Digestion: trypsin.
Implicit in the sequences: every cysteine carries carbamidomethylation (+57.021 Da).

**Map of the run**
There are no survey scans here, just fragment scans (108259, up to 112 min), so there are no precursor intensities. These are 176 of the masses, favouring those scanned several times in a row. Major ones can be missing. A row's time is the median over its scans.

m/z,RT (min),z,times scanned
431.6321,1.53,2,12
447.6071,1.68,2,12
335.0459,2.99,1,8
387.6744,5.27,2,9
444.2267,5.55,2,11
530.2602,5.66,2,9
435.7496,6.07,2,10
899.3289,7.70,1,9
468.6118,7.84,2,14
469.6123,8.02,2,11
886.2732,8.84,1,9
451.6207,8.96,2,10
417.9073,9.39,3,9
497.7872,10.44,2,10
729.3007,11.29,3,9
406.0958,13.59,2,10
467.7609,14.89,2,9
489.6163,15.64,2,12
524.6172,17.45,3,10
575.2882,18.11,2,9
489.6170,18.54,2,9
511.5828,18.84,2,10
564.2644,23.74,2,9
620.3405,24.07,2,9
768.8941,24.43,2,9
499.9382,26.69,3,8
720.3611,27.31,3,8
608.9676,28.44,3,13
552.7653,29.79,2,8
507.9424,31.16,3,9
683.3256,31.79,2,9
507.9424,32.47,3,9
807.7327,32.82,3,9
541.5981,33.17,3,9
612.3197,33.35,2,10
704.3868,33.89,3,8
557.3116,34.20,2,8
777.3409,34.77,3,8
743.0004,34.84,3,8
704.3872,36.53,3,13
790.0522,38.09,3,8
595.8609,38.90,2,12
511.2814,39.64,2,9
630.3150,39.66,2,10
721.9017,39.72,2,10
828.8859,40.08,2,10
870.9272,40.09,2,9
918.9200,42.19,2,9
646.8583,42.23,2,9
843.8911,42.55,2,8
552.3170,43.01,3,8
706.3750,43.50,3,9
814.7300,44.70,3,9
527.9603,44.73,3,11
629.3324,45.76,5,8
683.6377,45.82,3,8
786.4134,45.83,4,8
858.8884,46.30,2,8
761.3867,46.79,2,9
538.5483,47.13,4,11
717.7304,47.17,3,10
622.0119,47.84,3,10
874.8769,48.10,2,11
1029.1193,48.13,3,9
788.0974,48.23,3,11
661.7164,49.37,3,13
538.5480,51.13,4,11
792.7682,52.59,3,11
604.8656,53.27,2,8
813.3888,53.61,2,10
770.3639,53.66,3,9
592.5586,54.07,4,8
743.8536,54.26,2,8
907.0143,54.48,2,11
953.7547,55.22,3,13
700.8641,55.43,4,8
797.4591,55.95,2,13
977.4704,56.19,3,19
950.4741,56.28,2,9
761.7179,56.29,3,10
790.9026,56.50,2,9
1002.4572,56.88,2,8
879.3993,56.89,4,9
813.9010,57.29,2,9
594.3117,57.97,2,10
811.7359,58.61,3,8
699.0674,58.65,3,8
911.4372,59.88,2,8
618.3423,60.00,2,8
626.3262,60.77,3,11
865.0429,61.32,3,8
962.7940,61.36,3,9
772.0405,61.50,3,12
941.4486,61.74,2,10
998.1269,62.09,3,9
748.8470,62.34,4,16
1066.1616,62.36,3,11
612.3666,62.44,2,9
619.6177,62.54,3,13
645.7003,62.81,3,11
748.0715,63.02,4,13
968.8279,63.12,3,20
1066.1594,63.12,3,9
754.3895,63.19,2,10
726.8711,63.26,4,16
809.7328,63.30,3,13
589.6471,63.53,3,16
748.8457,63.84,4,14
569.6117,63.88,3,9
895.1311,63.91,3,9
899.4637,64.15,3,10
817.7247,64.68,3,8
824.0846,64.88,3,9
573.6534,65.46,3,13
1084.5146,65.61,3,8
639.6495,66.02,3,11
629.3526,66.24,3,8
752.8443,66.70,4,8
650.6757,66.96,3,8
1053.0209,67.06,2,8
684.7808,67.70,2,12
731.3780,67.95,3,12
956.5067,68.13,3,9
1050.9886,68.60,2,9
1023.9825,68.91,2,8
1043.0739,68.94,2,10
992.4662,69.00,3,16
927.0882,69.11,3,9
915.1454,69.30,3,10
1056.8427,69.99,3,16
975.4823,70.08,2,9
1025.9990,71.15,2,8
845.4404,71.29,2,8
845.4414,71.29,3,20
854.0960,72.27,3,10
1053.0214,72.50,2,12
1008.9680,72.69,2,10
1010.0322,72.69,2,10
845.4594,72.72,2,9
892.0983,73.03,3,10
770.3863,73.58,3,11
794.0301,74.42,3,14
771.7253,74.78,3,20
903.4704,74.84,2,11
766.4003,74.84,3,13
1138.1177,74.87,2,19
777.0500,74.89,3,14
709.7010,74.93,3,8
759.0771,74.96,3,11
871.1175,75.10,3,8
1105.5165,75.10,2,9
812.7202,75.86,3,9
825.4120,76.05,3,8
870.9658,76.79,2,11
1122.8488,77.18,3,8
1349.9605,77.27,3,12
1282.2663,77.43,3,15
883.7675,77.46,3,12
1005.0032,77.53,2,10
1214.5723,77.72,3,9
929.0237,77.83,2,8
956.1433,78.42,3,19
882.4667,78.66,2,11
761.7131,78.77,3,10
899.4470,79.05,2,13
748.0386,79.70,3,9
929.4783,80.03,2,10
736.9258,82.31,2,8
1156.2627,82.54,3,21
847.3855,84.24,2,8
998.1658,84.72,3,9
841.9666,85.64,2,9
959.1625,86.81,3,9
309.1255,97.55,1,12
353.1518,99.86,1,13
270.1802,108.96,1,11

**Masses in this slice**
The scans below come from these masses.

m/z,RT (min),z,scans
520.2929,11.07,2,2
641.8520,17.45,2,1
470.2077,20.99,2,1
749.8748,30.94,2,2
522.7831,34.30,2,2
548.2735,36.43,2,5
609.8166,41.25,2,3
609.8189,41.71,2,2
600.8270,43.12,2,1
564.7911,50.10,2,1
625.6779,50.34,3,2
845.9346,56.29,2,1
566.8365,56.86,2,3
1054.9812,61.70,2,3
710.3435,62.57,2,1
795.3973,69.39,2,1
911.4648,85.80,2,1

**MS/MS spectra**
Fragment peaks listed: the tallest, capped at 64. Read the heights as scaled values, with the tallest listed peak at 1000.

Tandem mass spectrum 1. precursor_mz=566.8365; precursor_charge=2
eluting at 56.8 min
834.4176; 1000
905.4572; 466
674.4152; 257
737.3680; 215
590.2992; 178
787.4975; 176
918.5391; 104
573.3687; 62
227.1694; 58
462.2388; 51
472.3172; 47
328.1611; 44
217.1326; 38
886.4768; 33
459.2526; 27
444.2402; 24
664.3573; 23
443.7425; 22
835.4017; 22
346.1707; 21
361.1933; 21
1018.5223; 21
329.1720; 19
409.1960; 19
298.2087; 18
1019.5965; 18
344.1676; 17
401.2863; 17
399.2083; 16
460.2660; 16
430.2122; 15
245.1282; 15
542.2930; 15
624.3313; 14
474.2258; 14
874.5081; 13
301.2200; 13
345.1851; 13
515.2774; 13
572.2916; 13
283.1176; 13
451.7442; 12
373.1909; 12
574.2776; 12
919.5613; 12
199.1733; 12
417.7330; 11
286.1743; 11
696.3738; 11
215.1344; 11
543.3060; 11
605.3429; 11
Interpretation: ITMLTTALIR, probability 0.99
Interpreted peaks:
y6: 674.42
y7: 787.50
y8: 918.54
y5: 573.37
y4: 472.32
int ALI: 298.21
y9: 1019.60
y3: 401.29
b5-H2O: 542.29
int TAL: 286.17
b2: 215.13

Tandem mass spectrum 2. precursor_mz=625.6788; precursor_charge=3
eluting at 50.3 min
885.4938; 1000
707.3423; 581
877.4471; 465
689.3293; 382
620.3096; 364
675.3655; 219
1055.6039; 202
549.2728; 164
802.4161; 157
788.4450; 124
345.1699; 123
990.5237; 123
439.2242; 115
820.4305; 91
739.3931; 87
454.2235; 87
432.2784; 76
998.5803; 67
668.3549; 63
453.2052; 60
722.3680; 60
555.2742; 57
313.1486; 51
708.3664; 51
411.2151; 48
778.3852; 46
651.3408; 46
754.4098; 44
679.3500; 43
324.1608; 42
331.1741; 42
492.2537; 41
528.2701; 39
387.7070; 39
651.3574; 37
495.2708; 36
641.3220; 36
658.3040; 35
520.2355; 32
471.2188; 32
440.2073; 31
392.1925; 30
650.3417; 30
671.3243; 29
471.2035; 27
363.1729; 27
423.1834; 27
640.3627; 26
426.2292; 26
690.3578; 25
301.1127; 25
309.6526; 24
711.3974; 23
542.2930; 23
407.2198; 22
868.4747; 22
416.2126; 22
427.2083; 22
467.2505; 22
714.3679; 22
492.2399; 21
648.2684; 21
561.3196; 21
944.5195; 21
Interpretation: HVSPAGASIGLPLNETLAK, probability 0.99
Interpreted peaks:
y8: 885.49
b8: 707.34
b10: 877.45
b8-H2O: 689.33
b7: 620.31
y6: 675.37
y10: 1055.60
b6: 549.27
b9-H2O: 802.42
y7: 788.45
b8-H2O(2+): 345.17
b11: 990.52
b10(2+): 439.22
b9: 820.43
int PLNE: 454.22
y4: 432.28
y9: 998.58
int PLNETL: 668.35
b15(2+): 722.37
int PLNET: 555.27
int SPAG: 313.15
a8: 679.35
b3: 324.16
b5: 492.25
y8-NH3: 868.47
y5: 561.32

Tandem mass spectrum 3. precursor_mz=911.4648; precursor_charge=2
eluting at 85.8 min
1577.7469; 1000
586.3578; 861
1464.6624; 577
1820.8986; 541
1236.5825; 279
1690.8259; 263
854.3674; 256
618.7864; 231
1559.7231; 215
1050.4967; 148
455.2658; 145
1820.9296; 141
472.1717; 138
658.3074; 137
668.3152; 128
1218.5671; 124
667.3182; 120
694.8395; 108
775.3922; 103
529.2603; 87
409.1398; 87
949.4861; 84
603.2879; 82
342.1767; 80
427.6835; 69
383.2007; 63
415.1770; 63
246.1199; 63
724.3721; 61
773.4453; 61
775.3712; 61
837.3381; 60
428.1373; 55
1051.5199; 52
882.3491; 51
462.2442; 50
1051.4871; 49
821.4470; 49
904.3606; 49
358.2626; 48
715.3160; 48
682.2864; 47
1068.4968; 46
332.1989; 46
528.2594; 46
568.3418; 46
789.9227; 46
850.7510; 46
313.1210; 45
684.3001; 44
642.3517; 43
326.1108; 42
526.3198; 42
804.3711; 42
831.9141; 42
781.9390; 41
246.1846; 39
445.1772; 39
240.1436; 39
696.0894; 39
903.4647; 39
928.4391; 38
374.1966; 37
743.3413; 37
Interpretation: ENNNPERPVWPMIIL, probability 0.99
Interpreted peaks:
b13: 1577.75
y5: 586.36
b12: 1464.66
b10: 1236.58
b14: 1690.83
b7: 854.37
b10(2+): 618.79
b13-H2O: 1559.72
b9: 1050.50
int PMII: 455.27
b4: 472.17
b11-H2O(2+): 658.31
b10-H2O: 1218.57
b11(2+): 667.32
b7(2+): 427.68
int PER: 383.20
int WPM: 415.18
b7-NH3: 837.34
y3: 358.26
int WPMI: 528.26
y13(2+): 789.92

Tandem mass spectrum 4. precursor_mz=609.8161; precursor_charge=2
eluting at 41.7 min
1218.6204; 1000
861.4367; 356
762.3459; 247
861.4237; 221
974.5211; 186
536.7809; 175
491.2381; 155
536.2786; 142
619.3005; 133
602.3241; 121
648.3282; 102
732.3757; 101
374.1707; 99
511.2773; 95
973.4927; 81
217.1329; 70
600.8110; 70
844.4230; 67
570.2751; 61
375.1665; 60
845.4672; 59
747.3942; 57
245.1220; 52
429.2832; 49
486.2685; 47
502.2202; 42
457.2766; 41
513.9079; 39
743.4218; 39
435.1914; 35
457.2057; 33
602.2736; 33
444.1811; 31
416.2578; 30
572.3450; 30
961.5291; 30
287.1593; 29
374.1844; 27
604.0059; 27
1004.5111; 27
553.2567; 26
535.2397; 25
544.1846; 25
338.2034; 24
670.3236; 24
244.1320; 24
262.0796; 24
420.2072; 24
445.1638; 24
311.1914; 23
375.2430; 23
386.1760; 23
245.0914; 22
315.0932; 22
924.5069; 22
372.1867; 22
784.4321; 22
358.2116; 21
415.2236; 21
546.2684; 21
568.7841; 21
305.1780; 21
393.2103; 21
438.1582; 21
Interpretation: MIELLQADGKT, probability 0.99
Interpreted peaks:
y9: 974.52
y5: 491.24
y6: 619.30
y7: 732.38
b3: 374.17
a2: 217.13
parent-H2O(2+): 600.81
y8: 845.47
y6-NH3: 602.27
y4: 420.21
y3: 305.18

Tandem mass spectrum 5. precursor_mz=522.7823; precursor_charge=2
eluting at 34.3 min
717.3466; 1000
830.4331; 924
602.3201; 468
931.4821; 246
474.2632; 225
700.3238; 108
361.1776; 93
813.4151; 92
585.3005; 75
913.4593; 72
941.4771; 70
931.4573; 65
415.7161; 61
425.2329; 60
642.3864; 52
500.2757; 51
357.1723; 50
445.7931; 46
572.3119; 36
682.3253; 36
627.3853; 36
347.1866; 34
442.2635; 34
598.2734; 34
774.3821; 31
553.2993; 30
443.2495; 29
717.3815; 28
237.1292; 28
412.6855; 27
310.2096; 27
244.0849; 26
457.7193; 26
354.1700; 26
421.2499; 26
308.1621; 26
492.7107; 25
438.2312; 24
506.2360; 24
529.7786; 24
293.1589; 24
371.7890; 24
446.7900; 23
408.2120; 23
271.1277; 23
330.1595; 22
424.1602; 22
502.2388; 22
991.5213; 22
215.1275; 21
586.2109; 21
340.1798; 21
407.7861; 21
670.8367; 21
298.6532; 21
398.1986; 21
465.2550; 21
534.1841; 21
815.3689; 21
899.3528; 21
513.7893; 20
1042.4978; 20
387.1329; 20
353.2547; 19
Interpretation: LTLDQIEGR, probability 0.99
Interpreted peaks:
y6: 717.35
y7: 830.43
y5: 602.32
y8: 931.48
y4: 474.26
y6-NH3: 700.32
y3: 361.18
y7-NH3: 813.42
y5-NH3: 585.30
y8-H2O: 913.46
y7(2+): 415.72
b4-H2O: 425.23
int LDQ: 357.17
b5-H2O: 553.30
b4: 443.25
b3-H2O: 310.21
y5-NH3(2+): 293.16
parent-H2O(2+): 513.79

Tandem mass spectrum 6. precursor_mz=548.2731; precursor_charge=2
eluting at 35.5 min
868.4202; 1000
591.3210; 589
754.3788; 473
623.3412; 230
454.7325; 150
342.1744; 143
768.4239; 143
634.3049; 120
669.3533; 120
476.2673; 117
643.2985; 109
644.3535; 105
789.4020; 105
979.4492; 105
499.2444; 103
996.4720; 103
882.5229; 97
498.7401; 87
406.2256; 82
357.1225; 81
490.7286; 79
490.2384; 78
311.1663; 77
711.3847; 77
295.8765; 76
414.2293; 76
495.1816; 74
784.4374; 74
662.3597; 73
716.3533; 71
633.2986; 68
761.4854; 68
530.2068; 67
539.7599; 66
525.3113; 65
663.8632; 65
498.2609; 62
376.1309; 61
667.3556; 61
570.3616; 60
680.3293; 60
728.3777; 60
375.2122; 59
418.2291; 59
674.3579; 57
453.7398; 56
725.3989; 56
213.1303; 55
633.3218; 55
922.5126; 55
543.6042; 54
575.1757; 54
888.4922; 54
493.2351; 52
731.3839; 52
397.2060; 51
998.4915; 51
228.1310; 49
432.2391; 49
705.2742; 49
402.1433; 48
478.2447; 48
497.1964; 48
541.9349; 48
Interpretation: VQNMFTDLK, probability 0.99
Interpreted peaks:
y7: 868.42
y6: 754.38
y5: 623.34
b3: 342.17
y4: 476.27
y8-NH3: 979.45
y8(2+) M+1: 499.24
y8: 996.47
y8(2+): 498.74
parent-NH3(2+): 539.76
b2: 228.13

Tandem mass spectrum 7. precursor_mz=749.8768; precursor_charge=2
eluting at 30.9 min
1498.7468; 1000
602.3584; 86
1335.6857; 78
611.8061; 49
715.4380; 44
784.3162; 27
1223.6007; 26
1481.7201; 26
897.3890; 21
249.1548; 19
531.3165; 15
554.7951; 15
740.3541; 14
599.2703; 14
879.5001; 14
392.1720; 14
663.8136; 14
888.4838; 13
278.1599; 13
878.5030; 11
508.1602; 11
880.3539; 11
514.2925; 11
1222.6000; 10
Interpretation: YLDDNYLAVERK, probability 0.99
Interpreted peaks:
parent: 1498.75
y5: 602.36
y11: 1335.69
y10(2+): 611.81
y6: 715.44
b6: 784.32
b7: 897.39
a2: 249.15
y4: 531.32
b3: 392.17
y7: 878.50
b7-NH3: 880.35
y4-NH3: 514.29
y10: 1222.60

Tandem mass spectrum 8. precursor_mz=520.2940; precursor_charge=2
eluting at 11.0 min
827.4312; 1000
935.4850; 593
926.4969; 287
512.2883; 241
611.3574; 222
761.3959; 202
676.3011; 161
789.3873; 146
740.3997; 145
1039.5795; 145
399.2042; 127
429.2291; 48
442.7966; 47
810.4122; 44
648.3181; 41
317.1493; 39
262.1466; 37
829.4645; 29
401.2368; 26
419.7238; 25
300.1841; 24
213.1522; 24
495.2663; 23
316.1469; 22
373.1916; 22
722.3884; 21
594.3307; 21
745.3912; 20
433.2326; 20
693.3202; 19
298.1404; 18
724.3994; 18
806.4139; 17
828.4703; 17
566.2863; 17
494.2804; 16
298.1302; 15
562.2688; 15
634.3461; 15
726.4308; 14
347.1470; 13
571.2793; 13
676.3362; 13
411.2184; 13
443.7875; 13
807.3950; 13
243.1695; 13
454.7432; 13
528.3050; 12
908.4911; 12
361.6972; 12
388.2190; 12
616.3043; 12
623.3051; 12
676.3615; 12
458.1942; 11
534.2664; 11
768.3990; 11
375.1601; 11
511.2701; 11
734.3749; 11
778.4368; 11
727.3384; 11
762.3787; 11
Interpretation: IVSEVLHSR, probability 0.99
Interpreted peaks:
y7: 827.43
y8: 926.50
y4: 512.29
y5: 611.36
y6: 740.40
parent: 1039.58
y3: 399.20
b4: 429.23
y7-NH3: 810.41
y2: 262.15
a4: 401.24
b3: 300.18
y4-NH3: 495.27
int VSE: 316.15
y6-H2O: 722.39
y5-NH3: 594.33
b8(2+): 433.23
y4-H2O: 494.28
b4-H2O: 411.22
y8-H2O(2+): 454.74
b5: 528.31
y8-H2O: 908.49
y6-H2O(2+): 361.70
b7: 778.44

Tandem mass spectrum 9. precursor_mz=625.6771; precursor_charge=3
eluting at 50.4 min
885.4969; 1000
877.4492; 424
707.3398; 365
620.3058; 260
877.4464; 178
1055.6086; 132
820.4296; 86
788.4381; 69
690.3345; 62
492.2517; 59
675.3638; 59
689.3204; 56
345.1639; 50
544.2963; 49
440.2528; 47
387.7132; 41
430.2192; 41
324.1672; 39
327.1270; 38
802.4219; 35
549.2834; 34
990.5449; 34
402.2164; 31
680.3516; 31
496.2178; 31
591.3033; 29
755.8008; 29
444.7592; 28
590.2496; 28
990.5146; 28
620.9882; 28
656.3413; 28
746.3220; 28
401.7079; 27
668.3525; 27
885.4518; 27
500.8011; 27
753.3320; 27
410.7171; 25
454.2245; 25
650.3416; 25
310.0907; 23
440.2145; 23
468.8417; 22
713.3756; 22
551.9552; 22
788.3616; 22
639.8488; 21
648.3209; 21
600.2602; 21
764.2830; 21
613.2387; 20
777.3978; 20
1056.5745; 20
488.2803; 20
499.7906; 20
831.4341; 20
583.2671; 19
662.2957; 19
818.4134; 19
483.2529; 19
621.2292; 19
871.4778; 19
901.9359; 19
Same precursor as scan 2 and at about the same time. The peaks in common include that scan's b8, b9, b10, b11, y6, y7, y8 and y10.
Interpretation: HVSPAGASIGLPLNETLAK, probability 0.99
Interpreted peaks:
y8: 885.50
b10: 877.45
b8: 707.34
b7: 620.31
y10: 1055.61
b9: 820.43
y7: 788.44
b5: 492.25
y6: 675.36
b8-H2O: 689.32
b8-H2O(2+): 345.16
b12(2+): 544.30
b10-H2O(2+): 430.22
b3: 324.17
b9-H2O: 802.42
b6: 549.28
b11: 990.54
b9-H2O(2+): 401.71
b9(2+): 410.72
int PLNE: 454.22
b15-H2O(2+): 713.38
y9(2+): 499.79

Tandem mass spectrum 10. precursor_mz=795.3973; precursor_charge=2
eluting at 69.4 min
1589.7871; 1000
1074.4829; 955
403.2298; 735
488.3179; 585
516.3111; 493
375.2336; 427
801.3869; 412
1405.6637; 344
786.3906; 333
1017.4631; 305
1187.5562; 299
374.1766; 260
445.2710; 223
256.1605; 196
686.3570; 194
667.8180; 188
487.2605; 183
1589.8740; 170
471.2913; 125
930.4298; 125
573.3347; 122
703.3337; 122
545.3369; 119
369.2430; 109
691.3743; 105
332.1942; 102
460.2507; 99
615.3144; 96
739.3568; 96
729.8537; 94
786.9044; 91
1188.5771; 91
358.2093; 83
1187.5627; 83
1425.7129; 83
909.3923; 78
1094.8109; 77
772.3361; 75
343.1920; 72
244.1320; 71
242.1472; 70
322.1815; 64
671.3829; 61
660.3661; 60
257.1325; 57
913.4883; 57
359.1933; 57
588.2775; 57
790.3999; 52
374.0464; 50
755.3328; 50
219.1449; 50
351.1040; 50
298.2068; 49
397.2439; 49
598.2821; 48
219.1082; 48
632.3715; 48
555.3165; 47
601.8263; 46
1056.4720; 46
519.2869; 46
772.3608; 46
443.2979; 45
Interpretation: LAAFLGSEDAQLAHF, probability 0.99
Interpreted peaks:
parent: 1589.79
y10: 1074.48
b4: 403.23
a5: 488.32
b5: 516.31
a4: 375.23
y7: 801.39
y13: 1405.66
parent-H2O(2+): 786.39
y9: 1017.46
y3: 374.18
b3: 256.16
y6: 686.36
y12(2+): 667.82
y4: 487.26
y8: 930.43
b6: 573.33
y13(2+): 703.33
a6: 545.34
int AFL: 332.19
y5: 615.31
y14-H2O(2+): 729.85
y11: 1187.56
int QL: 242.15
b7: 660.37
y5-NH3: 598.28
a7: 632.37
b6-H2O: 555.32
y10-H2O: 1056.47

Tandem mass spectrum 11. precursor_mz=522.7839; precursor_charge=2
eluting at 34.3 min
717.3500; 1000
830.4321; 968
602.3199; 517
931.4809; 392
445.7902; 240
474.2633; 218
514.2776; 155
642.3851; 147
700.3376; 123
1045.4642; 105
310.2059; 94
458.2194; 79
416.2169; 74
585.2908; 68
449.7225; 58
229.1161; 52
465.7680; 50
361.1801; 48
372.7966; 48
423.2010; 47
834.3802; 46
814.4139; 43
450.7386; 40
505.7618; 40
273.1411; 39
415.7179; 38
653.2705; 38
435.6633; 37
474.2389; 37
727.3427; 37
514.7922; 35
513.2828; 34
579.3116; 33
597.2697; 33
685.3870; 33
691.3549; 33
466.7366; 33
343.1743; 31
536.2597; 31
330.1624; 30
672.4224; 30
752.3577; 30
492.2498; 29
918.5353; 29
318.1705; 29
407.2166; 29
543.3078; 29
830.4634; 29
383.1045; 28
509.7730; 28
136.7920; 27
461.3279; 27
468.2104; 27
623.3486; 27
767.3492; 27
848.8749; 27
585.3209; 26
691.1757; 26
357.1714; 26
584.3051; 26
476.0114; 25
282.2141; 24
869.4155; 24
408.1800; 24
Same precursor as scan 5 and at about the same time. The peaks in common include that scan's y3, y4, y5, y6, y7, y7(2+) and y8.
Interpretation: LTLDQIEGR, probability 0.99
Interpreted peaks:
y6: 717.35
y7: 830.43
y5: 602.32
y8: 931.48
y4: 474.26
b3-H2O: 310.21
int TLDQ: 458.22
y5-NH3: 585.29
int LD: 229.12
y3: 361.18
y7(2+): 415.72
y3-H2O: 343.17
int TLD: 330.16
int LDQ: 357.17
y5-H2O: 584.31

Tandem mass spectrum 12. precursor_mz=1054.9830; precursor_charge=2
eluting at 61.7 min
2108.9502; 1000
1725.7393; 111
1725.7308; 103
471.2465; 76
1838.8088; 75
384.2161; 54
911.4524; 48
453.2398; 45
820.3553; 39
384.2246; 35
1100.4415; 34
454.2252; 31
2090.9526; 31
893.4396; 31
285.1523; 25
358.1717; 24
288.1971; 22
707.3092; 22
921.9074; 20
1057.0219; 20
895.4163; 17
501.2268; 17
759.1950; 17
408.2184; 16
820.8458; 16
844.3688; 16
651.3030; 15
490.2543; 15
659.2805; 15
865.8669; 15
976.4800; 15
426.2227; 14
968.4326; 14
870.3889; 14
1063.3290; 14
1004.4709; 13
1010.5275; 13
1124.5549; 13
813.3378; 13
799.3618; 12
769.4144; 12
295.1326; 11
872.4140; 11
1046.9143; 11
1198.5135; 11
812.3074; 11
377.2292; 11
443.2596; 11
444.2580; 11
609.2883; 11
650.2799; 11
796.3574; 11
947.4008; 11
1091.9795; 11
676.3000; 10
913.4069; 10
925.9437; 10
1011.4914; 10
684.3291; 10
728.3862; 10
Interpretation: GNVISPDDLVNDYGCDSLR, probability 0.99
Interpreted peaks:
parent: 2108.95
y15: 1725.74
y16: 1838.81
b9: 911.45
b5-H2O: 453.24
b4: 384.22
b5-NH3: 454.23
b9-H2O: 893.44
y6: 707.31
y4: 490.25
y7: 870.39
b10: 1010.53
b11: 1124.55
y10: 1198.51
y5: 650.28

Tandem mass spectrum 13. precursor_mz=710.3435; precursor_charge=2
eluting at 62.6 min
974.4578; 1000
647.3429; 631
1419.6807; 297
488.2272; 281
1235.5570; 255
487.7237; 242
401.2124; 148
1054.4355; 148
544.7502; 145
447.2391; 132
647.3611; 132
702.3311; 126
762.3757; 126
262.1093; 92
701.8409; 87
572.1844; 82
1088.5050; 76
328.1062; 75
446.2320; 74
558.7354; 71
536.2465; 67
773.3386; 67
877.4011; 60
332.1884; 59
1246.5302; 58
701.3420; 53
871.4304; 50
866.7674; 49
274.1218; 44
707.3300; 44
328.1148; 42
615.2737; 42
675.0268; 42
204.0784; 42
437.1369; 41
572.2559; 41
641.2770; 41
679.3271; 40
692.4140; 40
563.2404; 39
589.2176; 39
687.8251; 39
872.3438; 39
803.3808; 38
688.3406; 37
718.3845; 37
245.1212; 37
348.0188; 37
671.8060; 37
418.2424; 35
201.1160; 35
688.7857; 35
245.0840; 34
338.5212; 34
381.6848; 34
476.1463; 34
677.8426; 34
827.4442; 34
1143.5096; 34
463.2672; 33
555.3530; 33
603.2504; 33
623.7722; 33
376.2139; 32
Interpretation: AIFNPDDPFLDR, probability 0.99
Interpreted peaks:
y8: 974.46
y5: 647.34
parent: 1419.68
y8(2+) M+1: 488.23
y10: 1235.56
y8(2+): 487.72
y9(2+): 544.75
y6: 762.38
parent-NH3(2+): 701.84
y9: 1088.51
b4: 446.23
y9-NH3(2+): 536.25
b7: 773.34
y7: 877.40
b3: 332.19
parent-H2O(2+): 701.34
b6-NH3: 641.28
a4: 418.24
y6(2+): 381.68

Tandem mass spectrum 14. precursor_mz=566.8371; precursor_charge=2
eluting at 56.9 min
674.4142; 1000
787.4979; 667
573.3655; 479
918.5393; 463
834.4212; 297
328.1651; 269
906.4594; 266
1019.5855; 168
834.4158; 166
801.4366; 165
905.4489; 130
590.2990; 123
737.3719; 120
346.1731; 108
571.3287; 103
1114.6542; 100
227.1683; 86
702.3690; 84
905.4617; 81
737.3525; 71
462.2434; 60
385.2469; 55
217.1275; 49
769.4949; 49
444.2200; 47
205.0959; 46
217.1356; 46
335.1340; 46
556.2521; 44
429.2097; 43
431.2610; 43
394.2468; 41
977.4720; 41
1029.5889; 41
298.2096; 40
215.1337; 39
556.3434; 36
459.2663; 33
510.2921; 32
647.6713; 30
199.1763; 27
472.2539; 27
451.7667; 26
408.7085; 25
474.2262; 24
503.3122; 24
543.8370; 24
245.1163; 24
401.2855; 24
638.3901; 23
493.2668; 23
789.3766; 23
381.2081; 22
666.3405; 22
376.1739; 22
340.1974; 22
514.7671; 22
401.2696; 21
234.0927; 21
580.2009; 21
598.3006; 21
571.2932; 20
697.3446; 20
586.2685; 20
Same precursor as scan 1 and at about the same time. Shared peaks include that scan's b2, y3, y5, y6, y7, y8 and y9.
Interpretation: ITMLTTALIR, probability 0.99
Interpreted peaks:
y6: 674.41
y7: 787.50
y5: 573.37
y8: 918.54
b3-H2O: 328.17
y9: 1019.59
b3: 346.17
y7-H2O(2+): 385.25
y7-H2O: 769.49
y7(2+): 394.25
int ALI: 298.21
b2: 215.13
y5-NH3: 556.34
b4: 459.27
y9(2+): 510.29
y3: 401.29

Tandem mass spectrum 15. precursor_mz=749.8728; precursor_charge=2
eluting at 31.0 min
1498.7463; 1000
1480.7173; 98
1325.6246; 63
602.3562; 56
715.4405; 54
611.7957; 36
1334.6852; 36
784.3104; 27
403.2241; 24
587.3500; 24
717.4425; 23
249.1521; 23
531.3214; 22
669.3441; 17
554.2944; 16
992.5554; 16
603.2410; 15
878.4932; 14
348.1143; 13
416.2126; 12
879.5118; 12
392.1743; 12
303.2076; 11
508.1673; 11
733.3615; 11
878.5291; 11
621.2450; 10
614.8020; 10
Same precursor as scan 7 and at about the same time. The peaks in common include scan 7's b3, b6, y4, y5, y6, y7 and y10(2+).
Interpretation: YLDDNYLAVERK, probability 0.99
Interpreted peaks:
parent: 1498.75
y5: 602.36
y6: 715.44
y10(2+): 611.80
b6: 784.31
y4: 531.32
y9(2+): 554.29
y8: 992.56
b5-H2O: 603.24
y7: 878.49
b3: 392.17
y2: 303.21
b5: 621.25

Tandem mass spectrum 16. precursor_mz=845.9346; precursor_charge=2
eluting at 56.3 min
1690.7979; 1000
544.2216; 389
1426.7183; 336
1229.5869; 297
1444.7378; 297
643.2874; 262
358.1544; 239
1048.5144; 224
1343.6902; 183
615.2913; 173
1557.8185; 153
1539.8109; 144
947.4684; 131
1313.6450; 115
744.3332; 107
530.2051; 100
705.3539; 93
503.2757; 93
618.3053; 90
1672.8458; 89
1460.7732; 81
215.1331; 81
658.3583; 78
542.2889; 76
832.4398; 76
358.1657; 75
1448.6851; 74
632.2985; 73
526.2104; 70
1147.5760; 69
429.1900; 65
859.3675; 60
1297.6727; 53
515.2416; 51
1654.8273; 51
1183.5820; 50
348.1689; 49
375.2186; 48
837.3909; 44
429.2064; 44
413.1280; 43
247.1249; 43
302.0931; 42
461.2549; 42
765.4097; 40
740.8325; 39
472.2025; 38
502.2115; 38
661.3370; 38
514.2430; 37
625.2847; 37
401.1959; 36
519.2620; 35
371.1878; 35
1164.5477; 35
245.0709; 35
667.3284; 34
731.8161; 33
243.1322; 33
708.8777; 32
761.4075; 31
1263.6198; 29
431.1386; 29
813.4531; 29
Interpretation: IEGAFNGLKGENITLD, probability 0.90
Interpreted peaks:
b14-H2O: 1426.72
b14: 1444.74
b13: 1343.69
b15: 1557.82
b15-H2O: 1539.81
y7-NH3: 744.33
a2: 215.13
b6: 632.30
y3: 348.17
int KGEN: 429.21
y2: 247.12
y4: 461.25
b4: 371.19
b2: 243.13

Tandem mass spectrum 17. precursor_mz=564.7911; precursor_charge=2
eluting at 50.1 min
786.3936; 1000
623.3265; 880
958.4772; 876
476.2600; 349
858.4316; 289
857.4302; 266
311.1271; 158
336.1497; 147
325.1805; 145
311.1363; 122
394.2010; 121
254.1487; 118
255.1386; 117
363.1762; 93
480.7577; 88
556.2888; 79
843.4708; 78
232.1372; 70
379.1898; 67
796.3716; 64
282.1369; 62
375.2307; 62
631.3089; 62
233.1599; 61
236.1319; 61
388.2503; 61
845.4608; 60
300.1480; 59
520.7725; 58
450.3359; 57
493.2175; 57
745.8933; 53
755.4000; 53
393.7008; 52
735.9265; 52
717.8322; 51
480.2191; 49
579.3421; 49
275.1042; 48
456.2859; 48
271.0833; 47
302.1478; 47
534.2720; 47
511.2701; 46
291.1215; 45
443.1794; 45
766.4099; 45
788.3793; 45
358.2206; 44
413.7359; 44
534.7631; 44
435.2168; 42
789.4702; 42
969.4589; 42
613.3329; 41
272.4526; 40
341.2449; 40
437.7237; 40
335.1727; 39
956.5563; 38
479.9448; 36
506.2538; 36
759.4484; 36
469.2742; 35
Interpretation: AVTAYFIMGR, probability 0.99
Interpreted peaks:
y6: 786.39
y5: 623.33
y8: 958.48
y4: 476.26
y7 M+1: 858.43
y7: 857.43
b4-H2O: 325.18
int YF: 311.14
b3-H2O: 254.15
y3: 363.18
parent-NH3(2+): 556.29
y2: 232.14
y9-NH3(2+): 520.77
y6(2+): 393.70
b7: 766.41
b5: 506.25

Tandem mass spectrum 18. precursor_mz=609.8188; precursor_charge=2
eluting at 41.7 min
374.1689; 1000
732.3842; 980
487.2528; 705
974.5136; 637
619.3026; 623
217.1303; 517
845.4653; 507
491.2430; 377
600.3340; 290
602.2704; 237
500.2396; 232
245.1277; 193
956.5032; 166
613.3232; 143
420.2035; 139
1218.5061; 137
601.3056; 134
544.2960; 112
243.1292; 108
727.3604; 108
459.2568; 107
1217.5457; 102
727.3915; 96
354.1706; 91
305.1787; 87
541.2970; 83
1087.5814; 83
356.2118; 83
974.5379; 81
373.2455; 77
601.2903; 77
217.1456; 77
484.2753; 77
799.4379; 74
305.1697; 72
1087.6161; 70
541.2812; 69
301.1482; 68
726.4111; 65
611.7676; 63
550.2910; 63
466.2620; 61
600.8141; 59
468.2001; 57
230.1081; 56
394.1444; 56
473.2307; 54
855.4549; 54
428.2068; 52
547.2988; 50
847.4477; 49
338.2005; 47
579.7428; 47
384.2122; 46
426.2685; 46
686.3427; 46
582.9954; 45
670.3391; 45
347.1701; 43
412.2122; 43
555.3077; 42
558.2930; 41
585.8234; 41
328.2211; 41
Same precursor as scan 4 and at about the same time. The peaks in common include that scan's b3, y3, y4, y5, y6, y7, y8 and y9.
Interpretation: MIELLQADGKT, probability 0.99
Interpreted peaks:
b3: 374.17
y7: 732.38
b4: 487.25
y9: 974.51
y6: 619.30
y8: 845.47
y5: 491.24
b5: 600.33
y6-NH3: 602.27
b2: 245.13
y9-H2O: 956.50
y4: 420.20
parent-NH3(2+): 601.31
y10(2+): 544.30
a4: 459.26
y3: 305.18
b10-H2O(2+): 541.30
int IEL: 356.21
y6-H2O: 601.29
int ELLQ: 484.28
b7: 799.44
y10: 1087.62
y6-H2O(2+): 301.15
b10(2+): 550.29
parent-H2O(2+): 600.81
y5-H2O: 473.23
int LQAD: 428.21
int LLQA: 426.27

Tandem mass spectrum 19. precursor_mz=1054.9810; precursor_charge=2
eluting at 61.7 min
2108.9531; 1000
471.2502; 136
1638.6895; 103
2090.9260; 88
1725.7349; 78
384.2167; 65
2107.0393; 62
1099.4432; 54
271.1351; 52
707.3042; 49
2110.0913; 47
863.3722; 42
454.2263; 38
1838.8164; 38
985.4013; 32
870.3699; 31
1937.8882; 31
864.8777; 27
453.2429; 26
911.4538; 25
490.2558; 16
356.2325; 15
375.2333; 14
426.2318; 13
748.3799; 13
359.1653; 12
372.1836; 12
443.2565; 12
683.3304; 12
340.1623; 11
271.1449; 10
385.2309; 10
The same precursor as scan 12 and at about the same time. Shared peaks include that scan's b4, b9, y4, y6, y7, y15 and y16.
Interpretation: GNVISPDDLVNDYGCDSLR, probability 0.99
Interpreted peaks:
parent: 2108.95
b5: 471.25
y14: 1638.69
y15: 1725.73
b4: 384.22
y9: 1099.44
y6: 707.30
y15(2+): 863.37
b5-NH3: 454.23
y16: 1838.82
y8: 985.40
y7: 870.37
y17: 1937.89
b5-H2O: 453.24
b9: 911.45
y4: 490.26
y3: 375.23
a5: 443.26
b7: 683.33
b3: 271.14

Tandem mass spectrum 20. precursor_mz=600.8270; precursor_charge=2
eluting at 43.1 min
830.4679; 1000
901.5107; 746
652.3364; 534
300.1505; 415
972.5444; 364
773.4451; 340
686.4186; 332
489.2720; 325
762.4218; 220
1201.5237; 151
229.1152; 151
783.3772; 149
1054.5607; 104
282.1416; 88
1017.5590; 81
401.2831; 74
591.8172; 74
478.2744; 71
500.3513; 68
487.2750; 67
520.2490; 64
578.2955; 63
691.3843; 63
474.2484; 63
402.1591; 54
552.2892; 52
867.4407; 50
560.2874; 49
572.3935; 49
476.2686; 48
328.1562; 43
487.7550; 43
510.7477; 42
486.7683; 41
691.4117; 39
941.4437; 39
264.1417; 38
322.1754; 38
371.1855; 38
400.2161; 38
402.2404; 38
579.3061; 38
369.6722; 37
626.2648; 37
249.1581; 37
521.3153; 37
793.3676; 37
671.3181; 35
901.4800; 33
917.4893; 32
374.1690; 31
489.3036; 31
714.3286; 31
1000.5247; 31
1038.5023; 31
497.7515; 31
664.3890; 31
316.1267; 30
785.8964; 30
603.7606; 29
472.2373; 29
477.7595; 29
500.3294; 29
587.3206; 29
Interpretation: DLAAGSDAVILR, probability 0.99
Interpreted peaks:
y8: 830.47
y9: 901.51
b3: 300.15
y10: 972.54
y7: 773.45
y6: 686.42
b2: 229.12
b3-H2O: 282.14
y3: 401.28
parent-H2O(2+): 591.82
y4: 500.35
y10(2+): 486.77
b4: 371.19
y10-H2O(2+): 477.76

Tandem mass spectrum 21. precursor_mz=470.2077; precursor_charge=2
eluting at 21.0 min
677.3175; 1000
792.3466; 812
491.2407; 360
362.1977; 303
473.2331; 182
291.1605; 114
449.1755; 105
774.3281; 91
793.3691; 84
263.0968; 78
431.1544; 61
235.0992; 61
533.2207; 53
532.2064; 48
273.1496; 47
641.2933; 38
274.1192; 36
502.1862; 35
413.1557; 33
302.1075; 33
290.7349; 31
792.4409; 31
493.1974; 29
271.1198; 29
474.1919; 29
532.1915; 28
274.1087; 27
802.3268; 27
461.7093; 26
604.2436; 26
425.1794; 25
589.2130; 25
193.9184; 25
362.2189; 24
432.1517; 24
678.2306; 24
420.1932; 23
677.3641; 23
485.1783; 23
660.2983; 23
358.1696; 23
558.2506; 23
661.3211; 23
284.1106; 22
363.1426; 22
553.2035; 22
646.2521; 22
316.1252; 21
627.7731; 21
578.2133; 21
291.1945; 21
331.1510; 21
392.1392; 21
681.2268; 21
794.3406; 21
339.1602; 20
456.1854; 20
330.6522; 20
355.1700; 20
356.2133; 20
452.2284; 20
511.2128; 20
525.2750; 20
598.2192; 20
Interpretation: FDWEASGK, probability 0.99
Interpreted peaks:
y6: 677.32
y7: 792.35
y5: 491.24
y4: 362.20
y5-H2O: 473.23
y3: 291.16
b3: 449.18
y7-H2O: 774.33
b2: 263.10
y3-H2O: 273.15
int DWEA: 502.19
int DW: 302.11
int WEAS: 474.19
y6-NH3: 660.30
int WE: 316.13
b4: 578.21
y6(2+): 339.16
y6-NH3(2+): 330.65

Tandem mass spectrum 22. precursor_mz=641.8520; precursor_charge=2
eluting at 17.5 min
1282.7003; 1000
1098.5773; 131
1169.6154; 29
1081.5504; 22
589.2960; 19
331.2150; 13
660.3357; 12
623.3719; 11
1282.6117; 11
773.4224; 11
Interpretation: LAPEVIAEERR, probability 0.99
Interpreted peaks:
parent: 1282.70
y9: 1098.58
y10: 1169.62
y9-NH3: 1081.55
y4: 589.30
y2: 331.22
y5: 660.34
b6: 623.37
y6: 773.42

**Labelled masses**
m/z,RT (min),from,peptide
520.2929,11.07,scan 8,IVSEVLHSR
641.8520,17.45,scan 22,LAPEVIAEERR
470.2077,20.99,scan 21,FDWEASGK
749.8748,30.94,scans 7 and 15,YLDDNYLAVERK
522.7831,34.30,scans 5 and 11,LTLDQIEGR
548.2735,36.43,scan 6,VQNMFTDLK
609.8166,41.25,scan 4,MIELLQADGKT
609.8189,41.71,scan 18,MIELLQADGKT
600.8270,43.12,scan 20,DLAAGSDAVILR
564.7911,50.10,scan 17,AVTAYFIMGR
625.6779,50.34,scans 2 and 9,HVSPAGASIGLPLNETLAK
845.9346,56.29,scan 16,IEGAFNGLKGENITLD
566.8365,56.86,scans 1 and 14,ITMLTTALIR
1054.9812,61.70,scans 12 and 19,GNVISPDDLVNDYGCDSLR
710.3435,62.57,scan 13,AIFNPDDPFLDR
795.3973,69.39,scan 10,LAAFLGSEDAQLAHF
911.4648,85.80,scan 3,ENNNPERPVWPMIIL